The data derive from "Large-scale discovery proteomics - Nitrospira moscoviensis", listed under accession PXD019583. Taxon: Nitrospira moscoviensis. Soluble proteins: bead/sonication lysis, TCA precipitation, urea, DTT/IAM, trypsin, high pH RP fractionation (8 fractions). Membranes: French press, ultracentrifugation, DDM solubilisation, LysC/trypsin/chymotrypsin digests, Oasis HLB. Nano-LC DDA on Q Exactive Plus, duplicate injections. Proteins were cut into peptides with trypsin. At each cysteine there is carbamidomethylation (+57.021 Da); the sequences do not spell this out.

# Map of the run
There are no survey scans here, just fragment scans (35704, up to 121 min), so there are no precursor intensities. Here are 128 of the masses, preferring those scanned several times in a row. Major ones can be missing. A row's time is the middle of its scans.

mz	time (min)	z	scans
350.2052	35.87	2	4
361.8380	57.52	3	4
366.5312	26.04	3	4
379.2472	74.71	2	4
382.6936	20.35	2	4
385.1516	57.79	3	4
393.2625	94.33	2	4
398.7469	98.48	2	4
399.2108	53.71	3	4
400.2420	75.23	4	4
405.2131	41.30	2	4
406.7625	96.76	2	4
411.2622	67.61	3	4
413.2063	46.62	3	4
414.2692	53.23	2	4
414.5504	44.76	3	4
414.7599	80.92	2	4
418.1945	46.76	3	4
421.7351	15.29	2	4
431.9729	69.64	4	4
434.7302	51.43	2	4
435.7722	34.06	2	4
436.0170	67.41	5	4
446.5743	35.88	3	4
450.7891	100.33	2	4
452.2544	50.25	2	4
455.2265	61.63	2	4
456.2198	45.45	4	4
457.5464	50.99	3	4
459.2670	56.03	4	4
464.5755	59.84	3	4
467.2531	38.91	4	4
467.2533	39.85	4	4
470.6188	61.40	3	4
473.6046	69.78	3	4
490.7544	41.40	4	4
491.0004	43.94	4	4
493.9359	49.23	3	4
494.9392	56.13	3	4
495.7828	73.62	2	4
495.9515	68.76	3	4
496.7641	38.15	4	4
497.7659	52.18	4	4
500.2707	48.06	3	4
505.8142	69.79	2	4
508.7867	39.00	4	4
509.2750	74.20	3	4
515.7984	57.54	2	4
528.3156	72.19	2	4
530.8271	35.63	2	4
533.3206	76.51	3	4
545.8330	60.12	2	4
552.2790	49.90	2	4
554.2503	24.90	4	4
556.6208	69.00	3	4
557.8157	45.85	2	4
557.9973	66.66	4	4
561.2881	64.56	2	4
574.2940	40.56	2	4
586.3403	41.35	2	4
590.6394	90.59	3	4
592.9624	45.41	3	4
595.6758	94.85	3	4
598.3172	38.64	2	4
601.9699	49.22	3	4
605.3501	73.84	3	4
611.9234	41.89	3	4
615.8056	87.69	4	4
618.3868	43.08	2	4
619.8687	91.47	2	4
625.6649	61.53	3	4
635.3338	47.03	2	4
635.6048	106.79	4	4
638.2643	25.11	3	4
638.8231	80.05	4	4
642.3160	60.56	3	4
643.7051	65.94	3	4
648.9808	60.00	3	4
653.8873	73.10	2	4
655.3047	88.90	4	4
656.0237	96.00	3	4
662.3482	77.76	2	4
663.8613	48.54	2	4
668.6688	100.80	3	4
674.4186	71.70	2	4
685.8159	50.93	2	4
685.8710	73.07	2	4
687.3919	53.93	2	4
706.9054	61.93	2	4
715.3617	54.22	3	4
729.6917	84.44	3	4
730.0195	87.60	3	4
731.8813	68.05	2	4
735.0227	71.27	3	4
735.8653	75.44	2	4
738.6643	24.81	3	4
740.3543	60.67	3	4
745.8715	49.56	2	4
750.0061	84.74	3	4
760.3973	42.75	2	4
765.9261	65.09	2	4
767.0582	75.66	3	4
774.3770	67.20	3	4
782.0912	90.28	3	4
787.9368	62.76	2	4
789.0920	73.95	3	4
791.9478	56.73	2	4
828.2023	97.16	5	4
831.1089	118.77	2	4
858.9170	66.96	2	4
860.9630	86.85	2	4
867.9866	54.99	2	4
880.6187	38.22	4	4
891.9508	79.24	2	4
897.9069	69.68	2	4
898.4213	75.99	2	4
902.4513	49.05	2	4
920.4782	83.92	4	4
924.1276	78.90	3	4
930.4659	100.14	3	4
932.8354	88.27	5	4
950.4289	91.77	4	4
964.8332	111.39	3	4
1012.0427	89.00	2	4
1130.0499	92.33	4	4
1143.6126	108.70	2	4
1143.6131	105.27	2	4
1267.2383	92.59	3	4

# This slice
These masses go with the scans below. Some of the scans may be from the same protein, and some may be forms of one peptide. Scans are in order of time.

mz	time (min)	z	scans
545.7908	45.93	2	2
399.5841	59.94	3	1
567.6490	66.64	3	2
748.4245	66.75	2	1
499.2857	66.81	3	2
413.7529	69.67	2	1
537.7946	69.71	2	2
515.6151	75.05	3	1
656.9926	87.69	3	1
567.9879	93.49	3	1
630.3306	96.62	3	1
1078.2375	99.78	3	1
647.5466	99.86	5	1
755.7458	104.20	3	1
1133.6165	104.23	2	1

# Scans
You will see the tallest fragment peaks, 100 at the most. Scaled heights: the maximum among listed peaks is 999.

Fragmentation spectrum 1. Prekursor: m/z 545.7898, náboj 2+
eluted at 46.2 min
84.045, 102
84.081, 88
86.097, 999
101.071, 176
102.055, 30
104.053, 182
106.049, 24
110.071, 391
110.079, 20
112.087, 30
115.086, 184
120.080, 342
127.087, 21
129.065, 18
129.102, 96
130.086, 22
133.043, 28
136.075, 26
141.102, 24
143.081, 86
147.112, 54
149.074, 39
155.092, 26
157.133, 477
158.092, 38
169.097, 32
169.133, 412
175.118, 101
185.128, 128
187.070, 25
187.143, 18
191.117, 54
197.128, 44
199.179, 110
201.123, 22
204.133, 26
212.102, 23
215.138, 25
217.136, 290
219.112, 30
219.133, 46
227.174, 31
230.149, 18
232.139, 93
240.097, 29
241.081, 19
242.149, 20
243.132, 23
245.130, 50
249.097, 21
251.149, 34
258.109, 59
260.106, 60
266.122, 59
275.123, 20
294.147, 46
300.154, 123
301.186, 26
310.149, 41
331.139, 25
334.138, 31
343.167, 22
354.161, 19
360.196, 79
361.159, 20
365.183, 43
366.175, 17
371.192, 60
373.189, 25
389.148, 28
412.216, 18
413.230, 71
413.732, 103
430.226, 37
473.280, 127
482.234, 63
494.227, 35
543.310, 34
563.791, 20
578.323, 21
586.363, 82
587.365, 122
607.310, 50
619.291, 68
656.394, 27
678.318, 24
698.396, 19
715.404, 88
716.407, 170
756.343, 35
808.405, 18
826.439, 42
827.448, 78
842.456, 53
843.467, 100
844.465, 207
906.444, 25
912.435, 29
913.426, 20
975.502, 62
Candidates, best first:
* AIDALIEAM[+15.9949]K (prob. 99%)
Source protein: HEAT repeat domain-containing protein (NITMOv2_4500, A0A0K2GJ22)
Peaks accounted for: 86.097 [L/I immonium]; 157.133 [a2]; 104.053 [M immonium]; 185.128 [b2]; 300.154 [b3]; 84.045 [E-H2O immonium]; 129.102 [y1-H2O]; 84.081 [K-NH3 immonium]; 371.192 [b4]; 147.112 [y1]; 842.456 [y8-CH4SO]; 607.310 [y5]; 294.147 [y2]; 365.183 [y3]; 430.226 [y4-CH4SO]; 494.227 [y4]; 543.310 [y5-CH4SO]; 102.055 [E immonium]; 656.394 [y6-CH4SO]; 301.186 [y3-CH4SO]; 130.086 [y1-NH3]; 230.149 [y2-CH4SO]

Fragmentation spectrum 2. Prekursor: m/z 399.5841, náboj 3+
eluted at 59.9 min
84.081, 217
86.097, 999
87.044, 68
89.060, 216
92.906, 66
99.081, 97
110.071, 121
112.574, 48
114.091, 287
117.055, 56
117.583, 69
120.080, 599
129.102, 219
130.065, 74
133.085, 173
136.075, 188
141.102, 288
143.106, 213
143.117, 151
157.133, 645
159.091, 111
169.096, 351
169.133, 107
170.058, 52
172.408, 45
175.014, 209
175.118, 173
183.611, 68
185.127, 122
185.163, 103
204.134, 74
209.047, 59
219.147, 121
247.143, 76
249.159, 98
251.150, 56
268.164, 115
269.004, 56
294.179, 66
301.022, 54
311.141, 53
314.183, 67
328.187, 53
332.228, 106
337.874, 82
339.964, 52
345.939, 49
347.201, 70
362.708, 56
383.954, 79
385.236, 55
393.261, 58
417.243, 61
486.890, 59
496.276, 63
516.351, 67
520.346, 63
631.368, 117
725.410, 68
Candidates, best first:
* ALPAVLDALKGK as its M+1 isotope (prob. 55%)
Source protein: HEAT repeat domain-containing protein (NITMOv2_4500, A0A0K2GJ22), if the peptide is right
Peaks accounted for: 86.097 [L/I immonium]; 157.133 [a2]; 129.102 [y1-H2O]; 84.081 [K-NH3 immonium]; 185.127 [b2]; 631.368 [y6]; 268.164 [int PAV]; 332.228 [y3]; 337.874 [y10^3+]; 204.134 [y2]; 516.351 [y5]; 496.276 [int PAVLD]; 328.187 [int VLD]

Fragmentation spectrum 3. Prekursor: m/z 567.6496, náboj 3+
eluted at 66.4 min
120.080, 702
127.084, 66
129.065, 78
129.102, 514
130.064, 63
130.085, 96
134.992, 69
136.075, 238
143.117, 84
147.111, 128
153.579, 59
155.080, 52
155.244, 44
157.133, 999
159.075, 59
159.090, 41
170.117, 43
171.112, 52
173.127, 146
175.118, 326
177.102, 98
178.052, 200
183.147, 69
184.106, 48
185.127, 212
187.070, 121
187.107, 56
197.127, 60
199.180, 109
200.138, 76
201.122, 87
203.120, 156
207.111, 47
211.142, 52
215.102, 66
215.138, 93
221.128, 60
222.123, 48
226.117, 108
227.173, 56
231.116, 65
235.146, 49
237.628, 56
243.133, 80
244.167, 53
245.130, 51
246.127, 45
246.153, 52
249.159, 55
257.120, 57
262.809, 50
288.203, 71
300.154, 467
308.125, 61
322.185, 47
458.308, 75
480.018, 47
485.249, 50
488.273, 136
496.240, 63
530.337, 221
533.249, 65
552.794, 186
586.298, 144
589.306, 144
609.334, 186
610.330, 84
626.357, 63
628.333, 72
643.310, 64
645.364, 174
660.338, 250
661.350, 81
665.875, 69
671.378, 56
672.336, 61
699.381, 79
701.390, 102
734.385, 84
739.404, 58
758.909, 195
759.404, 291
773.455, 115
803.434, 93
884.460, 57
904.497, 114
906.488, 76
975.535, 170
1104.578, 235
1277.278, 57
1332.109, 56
Compared with scan 1, the neutral mass is about 610.36 Da heavier. Recurring here: scan 1's b2 and b3. Moved by the same mass: scan 1's y2 to 904.497 (y8 here), y3 to 975.535 (y9 here), y4 to 1104.578 (y10 here).
Candidates, best first:
* AIDALIEAMKDGAVKR (prob. 99%)
Source protein: HEAT repeat domain-containing protein (NITMOv2_4500, A0A0K2GJ22)
Peaks accounted for: 157.133 [a2]; 300.154 [b3]; 175.118 [y1]; 759.404 [y14^2+ M+1]; 1104.578 [y10]; 530.337 [y5]; 185.127 [b2]; 758.909 [y14^2+]; 552.794 [y10^2+]; 609.334 [y11^2+]; 645.364 [y6]; 975.535 [y9]; 586.298 [b11^2+]; 488.273 [y9^2+]; 773.455 [y7]; 904.497 [y8]; 701.390 [y13^2+]; 628.333 [y6-NH3]; 665.875 [y12^2+]

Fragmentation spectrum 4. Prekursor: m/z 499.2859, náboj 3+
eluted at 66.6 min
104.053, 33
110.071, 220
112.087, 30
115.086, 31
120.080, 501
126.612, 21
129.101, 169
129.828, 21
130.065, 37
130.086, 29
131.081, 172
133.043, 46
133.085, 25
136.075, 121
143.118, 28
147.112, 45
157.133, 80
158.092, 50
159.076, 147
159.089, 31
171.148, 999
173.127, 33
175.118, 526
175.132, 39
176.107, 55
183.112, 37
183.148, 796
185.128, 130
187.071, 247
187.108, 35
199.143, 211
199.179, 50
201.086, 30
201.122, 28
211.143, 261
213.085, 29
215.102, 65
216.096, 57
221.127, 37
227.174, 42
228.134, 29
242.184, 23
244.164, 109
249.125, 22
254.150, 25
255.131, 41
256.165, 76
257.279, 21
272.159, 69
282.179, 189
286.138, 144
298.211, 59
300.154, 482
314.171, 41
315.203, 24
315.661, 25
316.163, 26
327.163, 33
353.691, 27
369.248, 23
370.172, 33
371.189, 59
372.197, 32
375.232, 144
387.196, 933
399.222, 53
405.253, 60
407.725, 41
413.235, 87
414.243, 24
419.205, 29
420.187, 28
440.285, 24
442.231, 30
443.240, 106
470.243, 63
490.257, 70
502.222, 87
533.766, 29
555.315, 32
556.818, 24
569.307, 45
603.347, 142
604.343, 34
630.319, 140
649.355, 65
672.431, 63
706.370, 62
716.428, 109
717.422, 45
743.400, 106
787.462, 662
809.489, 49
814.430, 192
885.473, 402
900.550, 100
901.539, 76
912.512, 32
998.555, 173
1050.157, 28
Candidates, best first:
* VVDALIAALKDPDR (prob. 99%)
Source protein: HEAT repeat domain-containing protein (NITMOv2_4500, A0A0K2GJ22)
Peaks accounted for: 171.148 [a2]; 387.196 [y3]; 175.118 [y1]; 300.154 [int DAL]; 885.473 [y8]; 199.143 [b2]; 814.430 [y7]; 998.555 [y9]; 286.138 [int VDA]; 630.319 [y5]; 443.240 [y8^2+]; 743.400 [y6]; 413.235 [int DALI]; 502.222 [y4]; 256.165 [int IAA]; 649.355 [y12^2+]; 298.211 [int ALI]; 399.222 [int VDAL]; 158.092 [y1-NH3]; 407.725 [y7^2+]; 314.171 [b3]; 370.172 [y3-NH3]; 112.087 [R-NH3 immonium]; 315.661 [y5^2+]; 369.248 [int ALIA]

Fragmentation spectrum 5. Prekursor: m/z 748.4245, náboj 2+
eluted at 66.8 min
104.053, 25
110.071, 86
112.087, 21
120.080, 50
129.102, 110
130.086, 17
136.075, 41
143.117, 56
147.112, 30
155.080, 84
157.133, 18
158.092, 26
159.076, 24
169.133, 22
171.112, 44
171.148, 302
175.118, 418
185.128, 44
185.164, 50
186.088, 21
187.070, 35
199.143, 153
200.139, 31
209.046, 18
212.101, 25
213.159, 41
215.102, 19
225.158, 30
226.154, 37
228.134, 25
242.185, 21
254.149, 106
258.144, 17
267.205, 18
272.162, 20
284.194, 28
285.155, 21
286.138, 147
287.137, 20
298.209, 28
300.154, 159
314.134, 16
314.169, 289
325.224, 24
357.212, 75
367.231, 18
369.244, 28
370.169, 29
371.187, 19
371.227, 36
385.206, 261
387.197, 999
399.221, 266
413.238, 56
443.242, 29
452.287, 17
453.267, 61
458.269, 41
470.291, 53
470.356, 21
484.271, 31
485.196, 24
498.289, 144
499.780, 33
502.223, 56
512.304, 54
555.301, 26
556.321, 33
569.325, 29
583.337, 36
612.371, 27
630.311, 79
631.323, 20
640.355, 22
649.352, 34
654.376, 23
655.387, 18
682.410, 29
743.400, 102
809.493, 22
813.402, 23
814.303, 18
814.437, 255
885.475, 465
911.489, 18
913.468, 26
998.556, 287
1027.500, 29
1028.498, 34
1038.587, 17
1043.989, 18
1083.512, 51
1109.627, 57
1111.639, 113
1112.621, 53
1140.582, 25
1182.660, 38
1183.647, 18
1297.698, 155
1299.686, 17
Same neutral mass as scan 4, in a different charge state and at about the same time. Recurring here: scan 4's y4, y5, y6, y7, y8, y8^2+, y9 and y12^2+.
Candidates, best first:
* VVDALIAALKDPDR (prob. 99%)
Source protein: HEAT repeat domain-containing protein (NITMOv2_4500, A0A0K2GJ22)
Peaks accounted for: 387.197 [y3]; 885.475 [y8]; 175.118 [y1]; 171.148 [a2]; 314.169 [b3]; 998.556 [y9]; 399.221 [int VDAL]; 385.206 [b4]; 814.437 [y7]; 300.154 [int DAL]; 1297.698 [y12]; 199.143 [b2]; 286.138 [int VDA]; 498.289 [b5]; 1111.639 [y10]; 743.400 [y6]; 630.311 [y5]; 357.212 [a4]; 413.238 [int DALI]; 502.223 [y4]; 470.291 [a5]; 185.128 [int AL]; 187.070 [int DA]; 649.352 [y12^2+]; 556.321 [y10^2+]; 499.780 [y9^2+]; 682.410 [b7]; 370.169 [y3-NH3]; 443.242 [y8^2+]; 298.209 [int ALI]; 158.092 [y1-NH3]; 159.076 [int DA-CO]; 485.196 [y4-NH3]; 640.355 [y12-H2O^2+]; 242.185 [int LK]; 112.087 [R-NH3 immonium]; 215.102 [int VD]; 157.133 [int AL-CO]

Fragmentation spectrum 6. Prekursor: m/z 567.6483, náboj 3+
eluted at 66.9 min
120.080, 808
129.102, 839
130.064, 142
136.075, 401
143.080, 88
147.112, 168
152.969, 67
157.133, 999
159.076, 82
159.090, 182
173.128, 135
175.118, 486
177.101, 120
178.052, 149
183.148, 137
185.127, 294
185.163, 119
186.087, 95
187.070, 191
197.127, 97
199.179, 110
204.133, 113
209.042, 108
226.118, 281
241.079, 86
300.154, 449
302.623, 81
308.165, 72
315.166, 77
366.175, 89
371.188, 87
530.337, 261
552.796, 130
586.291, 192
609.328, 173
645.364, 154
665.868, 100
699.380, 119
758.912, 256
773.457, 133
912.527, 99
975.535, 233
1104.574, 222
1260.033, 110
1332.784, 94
Same precursor as scan 3 and at about the same time. The peaks in common include that scan's y6, y7, y9, y10, y10^2+, y11^2+, y12^2+ and y14^2+.
Candidates, best first:
* AIDALIEAMKDGAVKR (prob. 99%)
Source protein: HEAT repeat domain-containing protein (NITMOv2_4500, A0A0K2GJ22)
Peaks accounted for: 157.133 [a2]; 175.118 [y1]; 300.154 [b3]; 185.127 [b2]; 530.337 [y5]; 758.912 [y14^2+]; 975.535 [y9]; 1104.574 [y10]; 187.070 [int DA]; 609.328 [y11^2+]; 645.364 [y6]; 773.457 [y7]; 552.796 [y10^2+]; 665.868 [y12^2+]; 371.188 [b4]; 159.076 [int DA-CO]

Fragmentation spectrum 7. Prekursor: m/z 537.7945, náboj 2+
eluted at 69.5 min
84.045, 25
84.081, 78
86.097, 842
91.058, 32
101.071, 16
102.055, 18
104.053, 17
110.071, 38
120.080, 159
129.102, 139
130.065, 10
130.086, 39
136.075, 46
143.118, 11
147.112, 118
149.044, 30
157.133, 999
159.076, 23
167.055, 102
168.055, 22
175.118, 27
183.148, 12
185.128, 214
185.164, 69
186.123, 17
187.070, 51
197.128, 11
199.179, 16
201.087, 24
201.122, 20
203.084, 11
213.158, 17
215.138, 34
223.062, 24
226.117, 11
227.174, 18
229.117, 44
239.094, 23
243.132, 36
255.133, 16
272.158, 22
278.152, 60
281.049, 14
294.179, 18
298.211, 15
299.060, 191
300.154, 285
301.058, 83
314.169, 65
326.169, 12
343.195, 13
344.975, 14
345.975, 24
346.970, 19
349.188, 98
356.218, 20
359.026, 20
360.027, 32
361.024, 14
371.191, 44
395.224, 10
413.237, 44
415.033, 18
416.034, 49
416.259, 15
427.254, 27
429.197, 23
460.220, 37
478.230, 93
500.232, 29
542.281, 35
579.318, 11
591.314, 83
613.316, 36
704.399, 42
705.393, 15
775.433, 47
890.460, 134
Against scan 1, the neutral mass is about 15.99 Da lighter. Shared peaks include scan 1's b2, b3, b4 and y1. Shifted by that mass: scan 1's y2 to 278.152, y3 to 349.188, y4 to 478.230, y5 to 591.314.
Candidates, best first:
* AIDALIEAMK (prob. 99%)
Source protein: HEAT repeat domain-containing protein (NITMOv2_4500, A0A0K2GJ22)
Peaks accounted for: 157.133 [a2]; 86.097 [L/I immonium]; 300.154 [b3]; 185.128 [b2]; 129.102 [y1-H2O]; 890.460 [y8]; 147.112 [y1]; 349.188 [y3]; 478.230 [y4]; 591.314 [y5]; 84.081 [K-NH3 immonium]; 314.169 [int IEA]; 278.152 [y2]; 187.070 [int DA]; 775.433 [y7]; 229.117 [int ID]; 413.237 [int IDAL]; 371.191 [b4]; 704.399 [y6]; 130.086 [y1-NH3]; 460.220 [y4-H2O]; 243.132 [int IE]; 215.138 [int IE-CO]; 427.254 [int ALIE]; 84.045 [E-H2O immonium]; 201.087 [int EA]; 159.076 [int DA-CO]; 272.158 [a3]; 201.122 [int ID-CO]; 356.218 [int LIE]; 227.174 [int LI]; 102.055 [E immonium]; 104.053 [M immonium]; 199.179 [int LI-CO]; 298.211 [int ALI]; 343.195 [a4]; 203.084 [int AM]

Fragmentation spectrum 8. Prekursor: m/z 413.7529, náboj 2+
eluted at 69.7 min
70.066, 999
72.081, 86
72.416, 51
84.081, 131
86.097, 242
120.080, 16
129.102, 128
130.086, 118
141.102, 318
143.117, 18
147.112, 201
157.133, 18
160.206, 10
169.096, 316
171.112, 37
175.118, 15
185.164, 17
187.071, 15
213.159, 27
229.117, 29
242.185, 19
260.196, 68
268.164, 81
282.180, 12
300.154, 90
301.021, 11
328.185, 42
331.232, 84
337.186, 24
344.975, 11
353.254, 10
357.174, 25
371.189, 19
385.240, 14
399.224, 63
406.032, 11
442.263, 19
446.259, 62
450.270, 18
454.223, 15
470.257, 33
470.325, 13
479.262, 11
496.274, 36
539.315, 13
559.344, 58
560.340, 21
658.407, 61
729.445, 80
Candidates, best first:
* PAVLDALK (prob. 99%)
Source protein: HEAT repeat domain-containing protein (NITMOv2_4500, A0A0K2GJ22)
Peaks accounted for: 70.066 [P immonium]; 141.102 [a2]; 169.096 [b2]; 86.097 [L/I immonium]; 147.112 [y1]; 84.081 [K-NH3 immonium]; 129.102 [y1-H2O]; 130.086 [y1-NH3]; 300.154 [int LDA]; 72.081 [V immonium]; 331.232 [y3]; 268.164 [b3]; 729.445 [y7]; 260.196 [y2]; 399.224 [int AVLD]; 446.259 [y4]; 658.407 [y6]; 559.344 [y5]; 328.185 [int VLD]; 171.112 [int AV]; 496.274 [b5]; 229.117 [int LD]; 213.159 [int VL]; 242.185 [y2-H2O]; 143.117 [int AV-CO]; 185.164 [int VL-CO]; 187.071 [int DA]

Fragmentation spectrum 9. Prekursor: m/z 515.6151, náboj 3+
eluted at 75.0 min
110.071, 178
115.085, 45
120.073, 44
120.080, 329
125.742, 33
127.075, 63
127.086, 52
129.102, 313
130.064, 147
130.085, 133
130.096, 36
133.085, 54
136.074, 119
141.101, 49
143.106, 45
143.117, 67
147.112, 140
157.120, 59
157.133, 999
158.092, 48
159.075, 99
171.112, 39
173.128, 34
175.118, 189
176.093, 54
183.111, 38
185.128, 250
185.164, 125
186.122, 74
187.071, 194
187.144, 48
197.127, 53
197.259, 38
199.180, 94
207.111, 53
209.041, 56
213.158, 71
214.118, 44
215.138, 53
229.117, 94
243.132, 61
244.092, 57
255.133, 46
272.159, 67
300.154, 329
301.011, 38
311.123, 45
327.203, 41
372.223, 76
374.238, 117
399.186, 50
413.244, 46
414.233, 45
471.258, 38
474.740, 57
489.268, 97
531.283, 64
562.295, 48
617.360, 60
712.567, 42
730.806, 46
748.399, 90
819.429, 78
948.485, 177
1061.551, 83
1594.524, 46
Relative to scan 6, this peptide measures about 156.10 Da lighter. Shared peaks include scan 6's b2 and b3. Shifted by that mass: scan 6's y5 to 374.238 (y4 here), y6 to 489.268 (y5 here), y7 to 617.360 (y6 here), y9 to 819.429 (y8 here), y10 to 948.485 (y9 here).
Candidates, best first:
* AIDALIEAMKDGAVK (prob. 99%)
Source protein: HEAT repeat domain-containing protein (NITMOv2_4500, A0A0K2GJ22)
Peaks accounted for: 157.133 [a2]; 300.154 [b3]; 129.102 [y1-H2O]; 185.128 [b2]; 187.071 [int DA]; 948.485 [y9]; 147.112 [y1]; 130.085 [y1-NH3]; 374.238 [y4]; 159.075 [int DA-CO]; 489.268 [y5]; 229.117 [int ID]; 748.399 [y7]; 1061.551 [y10]; 819.429 [y8]; 143.117 [int AV-CO]; 272.159 [a3]; 531.283 [y10^2+]; 243.132 [int IE]; 617.360 [y6]; 474.740 [y9^2+]; 244.092 [int DGA]; 215.138 [int IE-CO]; 171.112 [int AV]; 471.258 [y5-H2O]

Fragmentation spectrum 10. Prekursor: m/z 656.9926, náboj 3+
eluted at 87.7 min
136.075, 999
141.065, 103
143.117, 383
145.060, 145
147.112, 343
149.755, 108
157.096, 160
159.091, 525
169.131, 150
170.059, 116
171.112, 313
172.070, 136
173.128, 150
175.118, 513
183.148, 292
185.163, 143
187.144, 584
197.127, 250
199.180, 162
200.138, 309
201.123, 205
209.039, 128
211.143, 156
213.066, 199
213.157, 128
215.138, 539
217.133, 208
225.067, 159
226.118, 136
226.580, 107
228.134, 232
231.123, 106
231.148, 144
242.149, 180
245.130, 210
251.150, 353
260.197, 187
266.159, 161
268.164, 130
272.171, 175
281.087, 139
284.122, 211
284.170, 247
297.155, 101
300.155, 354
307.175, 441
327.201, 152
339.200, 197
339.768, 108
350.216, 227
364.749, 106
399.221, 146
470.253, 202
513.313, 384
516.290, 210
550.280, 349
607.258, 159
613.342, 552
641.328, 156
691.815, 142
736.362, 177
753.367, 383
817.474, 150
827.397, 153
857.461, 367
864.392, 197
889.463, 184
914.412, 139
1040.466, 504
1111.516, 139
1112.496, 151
Candidates, best first:
* ELRDFYTDAPFPPFPR as its M+1 isotope (prob. 85%)
Source protein: Uncharacterized protein (NITMOv2_3138, A0A0K2GG02)
Peaks accounted for: 136.075 [Y immonium]; 613.342 [y5]; 215.138 [a2]; 175.118 [y1]; 1040.466 [b8]; 307.175 [y5^2+]; 857.461 [y7]; 284.122 [int DAP]; 516.290 [y4]; 272.171 [y2]

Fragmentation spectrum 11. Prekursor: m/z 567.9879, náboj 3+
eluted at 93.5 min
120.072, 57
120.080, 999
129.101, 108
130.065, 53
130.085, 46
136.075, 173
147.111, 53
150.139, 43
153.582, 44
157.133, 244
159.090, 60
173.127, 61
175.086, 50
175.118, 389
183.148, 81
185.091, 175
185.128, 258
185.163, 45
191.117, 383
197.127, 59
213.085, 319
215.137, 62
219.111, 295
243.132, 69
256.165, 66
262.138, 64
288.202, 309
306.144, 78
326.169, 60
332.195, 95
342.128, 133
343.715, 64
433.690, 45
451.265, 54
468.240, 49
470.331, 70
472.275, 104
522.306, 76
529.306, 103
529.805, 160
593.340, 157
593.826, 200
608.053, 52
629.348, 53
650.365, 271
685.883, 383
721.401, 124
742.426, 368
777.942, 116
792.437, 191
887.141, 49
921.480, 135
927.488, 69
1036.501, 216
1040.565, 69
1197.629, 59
Candidates, best first:
* FALALELEELRELR (prob. 99%)
Source protein: Uncharacterized protein (NITMOv2_3138, A0A0K2GG02)
Peaks accounted for: 120.080 [F immonium]; 175.118 [y1]; 685.883 [y11^2+]; 191.117 [a2]; 742.426 [y12^2+]; 288.202 [y2]; 219.111 [b2]; 650.365 [y10^2+]; 185.128 [int AL]; 157.133 [int AL-CO]; 593.826 [y9^2+]; 777.942 [y13^2+]; 529.306 [y8^2+]; 332.195 [b3]; 927.488 [y7-NH3]; 243.132 [int LE]; 1040.565 [y8-NH3]; 256.165 [int ALA]; 343.715 [y5^2+]; 215.137 [int LE-CO]

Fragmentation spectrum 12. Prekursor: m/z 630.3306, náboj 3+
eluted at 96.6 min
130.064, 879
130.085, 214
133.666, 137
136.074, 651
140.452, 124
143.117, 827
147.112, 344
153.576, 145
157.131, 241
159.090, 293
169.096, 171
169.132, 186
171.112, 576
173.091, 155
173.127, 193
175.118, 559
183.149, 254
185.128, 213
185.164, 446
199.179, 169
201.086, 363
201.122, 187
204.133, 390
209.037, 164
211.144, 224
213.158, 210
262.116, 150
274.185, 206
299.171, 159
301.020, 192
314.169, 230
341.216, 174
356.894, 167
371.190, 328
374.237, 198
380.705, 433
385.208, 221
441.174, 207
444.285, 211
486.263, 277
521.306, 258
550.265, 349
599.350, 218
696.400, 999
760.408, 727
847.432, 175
Candidates, best first:
* AVEALVGLFNDPIM[+15.9949]EVR (prob. 90%)
Source protein: HEAT repeat domain-containing protein (NITMOv2_4500, A0A0K2GJ22)
Peaks accounted for: 696.400 [y6-CH4SO]; 143.117 [a2]; 760.408 [y6]; 171.112 [b2]; 175.118 [y1]; 380.705 [y6^2+]; 550.265 [y4]; 371.190 [b4]; 486.263 [y4-CH4SO]; 314.169 [int EAL]; 599.350 [y5-CH4SO]; 274.185 [y2]; 341.216 [int ALVG]

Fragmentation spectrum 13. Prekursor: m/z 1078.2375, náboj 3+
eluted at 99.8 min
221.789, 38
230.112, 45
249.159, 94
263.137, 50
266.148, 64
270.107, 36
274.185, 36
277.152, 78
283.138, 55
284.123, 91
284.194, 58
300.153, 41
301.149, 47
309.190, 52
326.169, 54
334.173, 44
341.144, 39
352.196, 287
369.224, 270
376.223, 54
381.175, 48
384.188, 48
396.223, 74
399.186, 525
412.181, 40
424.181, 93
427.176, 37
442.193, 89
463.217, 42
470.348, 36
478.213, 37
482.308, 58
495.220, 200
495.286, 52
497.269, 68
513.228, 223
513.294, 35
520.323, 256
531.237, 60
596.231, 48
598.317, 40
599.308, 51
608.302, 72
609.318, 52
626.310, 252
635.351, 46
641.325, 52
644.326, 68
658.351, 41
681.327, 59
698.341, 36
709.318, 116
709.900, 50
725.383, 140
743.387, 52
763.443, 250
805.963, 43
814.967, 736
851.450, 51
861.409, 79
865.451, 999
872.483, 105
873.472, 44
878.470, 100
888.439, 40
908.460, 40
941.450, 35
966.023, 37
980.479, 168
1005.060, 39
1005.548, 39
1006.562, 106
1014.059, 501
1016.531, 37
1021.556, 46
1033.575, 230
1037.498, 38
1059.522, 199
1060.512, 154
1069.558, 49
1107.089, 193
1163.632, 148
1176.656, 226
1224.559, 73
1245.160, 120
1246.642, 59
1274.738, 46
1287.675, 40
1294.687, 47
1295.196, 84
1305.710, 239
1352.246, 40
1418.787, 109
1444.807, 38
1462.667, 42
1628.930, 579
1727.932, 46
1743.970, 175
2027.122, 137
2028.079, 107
Candidates, best first:
* ETAGTALVYIGEPSVDPLIEGLKDKDFVVR as its M+1 isotope (prob. 99%)
Source protein: HEAT repeat domain-containing protein (NITMOv2_4500, A0A0K2GJ22)
Peaks accounted for: 814.967 [y14^2+]; 1628.930 [y14]; 399.186 [int PSVD]; 1014.059 [y18^2+]; 520.323 [y4]; 626.310 [b7-H2O]; 763.443 [y6]; 1305.710 [y11]; 1176.656 [y10]; 513.228 [b6-H2O]; 1107.089 [y20^2+]; 1743.970 [y15]; 1163.632 [y21^2+]; 725.383 [b8-H2O]; 2027.122 [y18]; 1245.160 [y22^2+]; 1418.787 [y12]; 1006.562 [y8]; 872.483 [y15^2+]; 878.470 [y7]; 249.159 [int YI-CO]; 284.123 [b3-H2O]; 442.193 [b5-H2O]; 1295.196 [y23^2+ M+1]; 277.152 [int YI]; 644.326 [b7]; 531.237 [b6]; 284.194 [int ALV]; 376.223 [int LVY]; 326.169 [int DPL]; 609.318 [int PSVDPL]; 743.387 [b8]; 263.137 [int VY]; 709.900 [y12^2+]; 301.149 [int AGTA]; 1294.687 [y23^2+]; 635.351 [y5]; 230.112 [int TAG]; 334.173 [int YIG]; 805.963 [y14-H2O^2+]; 463.217 [int YIGE]; 300.153 [int IGE]; 888.439 [b9-H2O]; 1005.060 [y18-H2O^2+]; 1005.548 [y18-NH3^2+]; 341.144 [b4-H2O]; 274.185 [y2]

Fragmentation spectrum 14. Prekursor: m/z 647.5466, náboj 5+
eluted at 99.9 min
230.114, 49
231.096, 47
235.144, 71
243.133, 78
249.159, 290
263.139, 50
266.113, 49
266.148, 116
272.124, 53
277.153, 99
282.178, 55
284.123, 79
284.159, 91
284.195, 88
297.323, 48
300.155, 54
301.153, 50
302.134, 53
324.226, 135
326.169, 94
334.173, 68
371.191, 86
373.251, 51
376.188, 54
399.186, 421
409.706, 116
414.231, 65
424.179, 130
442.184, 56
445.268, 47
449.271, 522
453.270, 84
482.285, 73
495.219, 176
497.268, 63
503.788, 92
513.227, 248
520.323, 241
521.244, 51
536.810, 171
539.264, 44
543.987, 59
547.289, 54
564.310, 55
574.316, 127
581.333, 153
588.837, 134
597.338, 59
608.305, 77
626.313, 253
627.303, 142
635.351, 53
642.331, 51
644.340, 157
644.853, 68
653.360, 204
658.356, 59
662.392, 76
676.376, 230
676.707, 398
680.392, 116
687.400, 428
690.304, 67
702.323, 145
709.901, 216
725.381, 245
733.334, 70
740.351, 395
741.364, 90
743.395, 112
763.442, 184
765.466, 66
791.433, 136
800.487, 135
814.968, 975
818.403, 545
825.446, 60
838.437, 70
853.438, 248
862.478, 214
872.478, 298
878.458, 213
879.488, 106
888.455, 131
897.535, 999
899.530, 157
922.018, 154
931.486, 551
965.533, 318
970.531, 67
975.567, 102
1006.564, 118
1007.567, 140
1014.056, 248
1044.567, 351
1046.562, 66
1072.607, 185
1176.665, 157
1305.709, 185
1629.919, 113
Candidates, best first:
* ETAGTALVYIGEPSVDPLIEGLKDKDFVVR as its M+2 isotope (prob. 99%)
Source protein: HEAT repeat domain-containing protein (NITMOv2_4500, A0A0K2GJ22)
Peaks accounted for: 814.968 [y14^2+]; 399.186 [int PSVD]; 676.707 [y18^3+ M+1]; 965.533 [y17^2+]; 872.478 [y15^2+]; 626.313 [b7-H2O]; 513.227 [b6-H2O]; 1014.056 [y18^2+]; 725.381 [b8-H2O]; 520.323 [y4]; 676.376 [y18^3+]; 709.901 [y12^2+]; 878.458 [y7]; 653.360 [y11^2+]; 1305.709 [y11]; 763.442 [y6]; 1176.665 [y10]; 922.018 [y16^2+]; 1007.567 [y8 M+1]; 324.226 [int PLI]; 588.837 [y10^2+]; 1006.564 [y8]; 266.148 [int PSV-H2O]; 743.395 [b8]; 326.169 [int DPL]; 503.788 [y8^2+]; 284.159 [int PSV]; 284.195 [int ALV]; 453.270 [int PLIE]; 284.123 [b3-H2O]; 644.853 [y11-NH3^2+]; 334.173 [int YIG]; 414.231 [int GLKD]; 300.155 [int IGE]; 302.134 [b3]; 635.351 [y5]; 373.251 [y3]; 230.114 [int TAG]; 231.096 [b2]

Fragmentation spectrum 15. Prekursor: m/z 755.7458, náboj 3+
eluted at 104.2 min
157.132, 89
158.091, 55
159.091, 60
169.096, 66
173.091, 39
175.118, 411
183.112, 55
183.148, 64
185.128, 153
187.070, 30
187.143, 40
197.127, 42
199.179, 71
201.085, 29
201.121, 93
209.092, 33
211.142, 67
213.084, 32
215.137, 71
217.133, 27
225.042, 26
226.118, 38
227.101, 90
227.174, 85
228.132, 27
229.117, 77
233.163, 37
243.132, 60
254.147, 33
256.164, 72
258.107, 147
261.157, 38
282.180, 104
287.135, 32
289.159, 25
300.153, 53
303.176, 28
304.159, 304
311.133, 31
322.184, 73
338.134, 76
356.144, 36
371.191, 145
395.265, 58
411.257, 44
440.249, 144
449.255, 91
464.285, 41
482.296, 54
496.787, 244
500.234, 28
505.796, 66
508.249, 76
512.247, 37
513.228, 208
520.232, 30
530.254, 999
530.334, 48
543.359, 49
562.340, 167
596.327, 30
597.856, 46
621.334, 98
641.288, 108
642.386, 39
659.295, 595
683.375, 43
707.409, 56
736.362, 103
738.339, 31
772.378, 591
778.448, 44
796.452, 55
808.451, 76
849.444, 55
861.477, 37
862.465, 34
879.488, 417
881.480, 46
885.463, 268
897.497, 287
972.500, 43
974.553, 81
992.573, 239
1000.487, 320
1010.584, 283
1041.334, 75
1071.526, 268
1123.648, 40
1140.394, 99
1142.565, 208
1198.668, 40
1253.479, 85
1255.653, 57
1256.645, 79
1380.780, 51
Candidates, best first:
* APLLSGGSLTILAADLLEPEER (prob. 99%)
Source protein: Uncharacterized protein (NITMOv2_3138, A0A0K2GG02)
Peaks accounted for: 530.254 [y4]; 659.295 [y5]; 772.378 [y6]; 879.488 [b10-H2O]; 175.118 [y1]; 1000.487 [y8]; 304.159 [y2]; 897.497 [b10]; 1010.584 [b11]; 885.463 [y7]; 1071.526 [y9]; 992.573 [b11-H2O]; 1142.565 [y10]; 513.228 [y4-NH3]; 185.128 [int LA]; 258.107 [int AAD]; 371.191 [int LAAD]; 641.288 [y5-H2O]; 282.180 [b3]; 201.121 [int LS]; 227.101 [int EP]; 157.132 [int LA-CO]; 227.174 [int LL]; 229.117 [int DL]; 338.134 [int EPE-H2O]; 256.164 [int LAA]; 215.137 [int LT]; 199.179 [int LL-CO]; 211.142 [int PL]; 169.096 [b2]; 183.148 [int PL-CO]; 243.132 [int LE]; 395.265 [b4]; 1255.653 [y11]; 183.112 [int LS-H2O]; 158.091 [y1-NH3]; 796.452 [b9]; 482.296 [b5]; 300.153 [int ADL]; 1380.780 [b15]; 778.448 [b9-H2O]; 411.257 [int PLLS]; 683.375 [b8]; 197.127 [int LT-H2O]; 464.285 [b5-H2O]; 187.143 [int LT-CO]; 512.247 [y4-H2O]; 356.144 [int EPE]; 209.092 [int EP-H2O]; 287.135 [y2-NH3]; 187.070 [int AD]

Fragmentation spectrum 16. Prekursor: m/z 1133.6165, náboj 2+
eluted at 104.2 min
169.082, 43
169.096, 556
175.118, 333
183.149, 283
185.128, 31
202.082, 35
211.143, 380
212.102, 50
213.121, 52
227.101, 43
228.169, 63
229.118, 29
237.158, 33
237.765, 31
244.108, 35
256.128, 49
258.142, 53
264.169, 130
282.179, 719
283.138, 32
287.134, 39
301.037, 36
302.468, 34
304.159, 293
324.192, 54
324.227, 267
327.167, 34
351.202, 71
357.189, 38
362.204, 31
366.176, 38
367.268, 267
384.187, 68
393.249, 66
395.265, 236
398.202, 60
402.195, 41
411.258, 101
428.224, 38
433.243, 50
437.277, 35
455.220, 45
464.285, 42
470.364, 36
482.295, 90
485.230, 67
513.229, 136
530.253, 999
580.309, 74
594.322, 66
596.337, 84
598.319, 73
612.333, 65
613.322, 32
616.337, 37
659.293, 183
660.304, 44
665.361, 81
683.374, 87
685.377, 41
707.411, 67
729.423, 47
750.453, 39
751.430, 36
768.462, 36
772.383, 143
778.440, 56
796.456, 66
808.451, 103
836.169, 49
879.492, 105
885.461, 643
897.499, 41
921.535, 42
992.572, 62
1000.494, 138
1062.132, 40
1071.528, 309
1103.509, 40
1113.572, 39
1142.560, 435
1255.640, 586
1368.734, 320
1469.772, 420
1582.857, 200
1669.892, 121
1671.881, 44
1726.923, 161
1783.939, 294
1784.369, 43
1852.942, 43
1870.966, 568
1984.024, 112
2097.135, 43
Candidates, best first:
* APLLSGGSLTILAADLLEPEER as its M+1 isotope (prob. 99%)
Source protein: Uncharacterized protein (NITMOv2_3138, A0A0K2GG02)
Peaks accounted for: 530.253 [y4]; 282.179 [b3]; 885.461 [y7]; 1255.640 [y11]; 1870.966 [y18]; 169.096 [b2]; 1142.560 [y10]; 1469.772 [y13]; 211.143 [int PL]; 175.118 [y1]; 1368.734 [y12]; 1071.528 [y9]; 1783.939 [y17]; 304.159 [y2]; 183.149 [int PL-CO]; 324.227 [int PLL]; 367.268 [a4]; 395.265 [b4]; 1582.857 [y14]; 659.293 [y5]; 1726.923 [y16]; 772.383 [y6]; 1000.494 [y8]; 513.229 [y4-NH3]; 264.169 [b3-H2O]; 1669.892 [y15]; 1984.024 [y19]; 879.492 [b10-H2O]; 411.258 [int PLLS]; 482.295 [b5]; 683.374 [b8]; 596.337 [b7]; 665.361 [b8-H2O]; 796.456 [b9]; 992.572 [b11-H2O]; 778.440 [b9-H2O]; 258.142 [int LSG]; 1852.942 [y18-H2O]; 227.101 [int EP]; 2097.135 [y20]; 464.285 [b5-H2O]; 897.499 [b10]; 287.134 [y2-NH3]; 768.462 [a9]; 202.082 [int SGG]; 185.128 [int LA]; 229.118 [int DL]

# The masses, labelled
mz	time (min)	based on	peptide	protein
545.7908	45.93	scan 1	AIDALIEAM[+15.9949]K	HEAT repeat domain-containing protein (A0A0K2GJ22)
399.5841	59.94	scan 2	ALPAVLDALKGK as its M+1 isotope (uncertain)	HEAT repeat domain-containing protein (A0A0K2GJ22), if the peptide is right
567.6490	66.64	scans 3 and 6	AIDALIEAMKDGAVKR	HEAT repeat domain-containing protein (A0A0K2GJ22)
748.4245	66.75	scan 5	VVDALIAALKDPDR	HEAT repeat domain-containing protein (A0A0K2GJ22)
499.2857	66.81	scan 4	VVDALIAALKDPDR	HEAT repeat domain-containing protein (A0A0K2GJ22)
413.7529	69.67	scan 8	PAVLDALK	HEAT repeat domain-containing protein (A0A0K2GJ22)
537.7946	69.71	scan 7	AIDALIEAMK	HEAT repeat domain-containing protein (A0A0K2GJ22)
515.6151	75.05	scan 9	AIDALIEAMKDGAVK	HEAT repeat domain-containing protein (A0A0K2GJ22)
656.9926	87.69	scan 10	ELRDFYTDAPFPPFPR as its M+1 isotope	Uncharacterized protein (A0A0K2GG02)
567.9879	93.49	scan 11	FALALELEELRELR	Uncharacterized protein (A0A0K2GG02)
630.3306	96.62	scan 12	AVEALVGLFNDPIM[+15.9949]EVR	HEAT repeat domain-containing protein (A0A0K2GJ22)
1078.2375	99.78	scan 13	ETAGTALVYIGEPSVDPLIEGLKDKDFVVR as its M+1 isotope	HEAT repeat domain-containing protein (A0A0K2GJ22)
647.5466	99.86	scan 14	ETAGTALVYIGEPSVDPLIEGLKDKDFVVR as its M+2 isotope	HEAT repeat domain-containing protein (A0A0K2GJ22)
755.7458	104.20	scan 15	APLLSGGSLTILAADLLEPEER	Uncharacterized protein (A0A0K2GG02)
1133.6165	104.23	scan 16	APLLSGGSLTILAADLLEPEER as its M+1 isotope	Uncharacterized protein (A0A0K2GG02)

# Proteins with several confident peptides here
- Scans 1, 3, 4, 5, 6, 7, 8, 9, 12, 13 and 14: 7 peptides of HEAT repeat domain-containing protein (NITMOv2_4500, A0A0K2GJ22). These scans cover residues 66-82, 175-204, 230-243, 261-276 and 292-299 of its 454 residues. Scan 2 may belong here too.
- Scans 10, 11, 15 and 16: 3 peptides of Uncharacterized protein (NITMOv2_3138, A0A0K2GG02). These scans cover residues 36-62 and 84-105 of its 220 residues.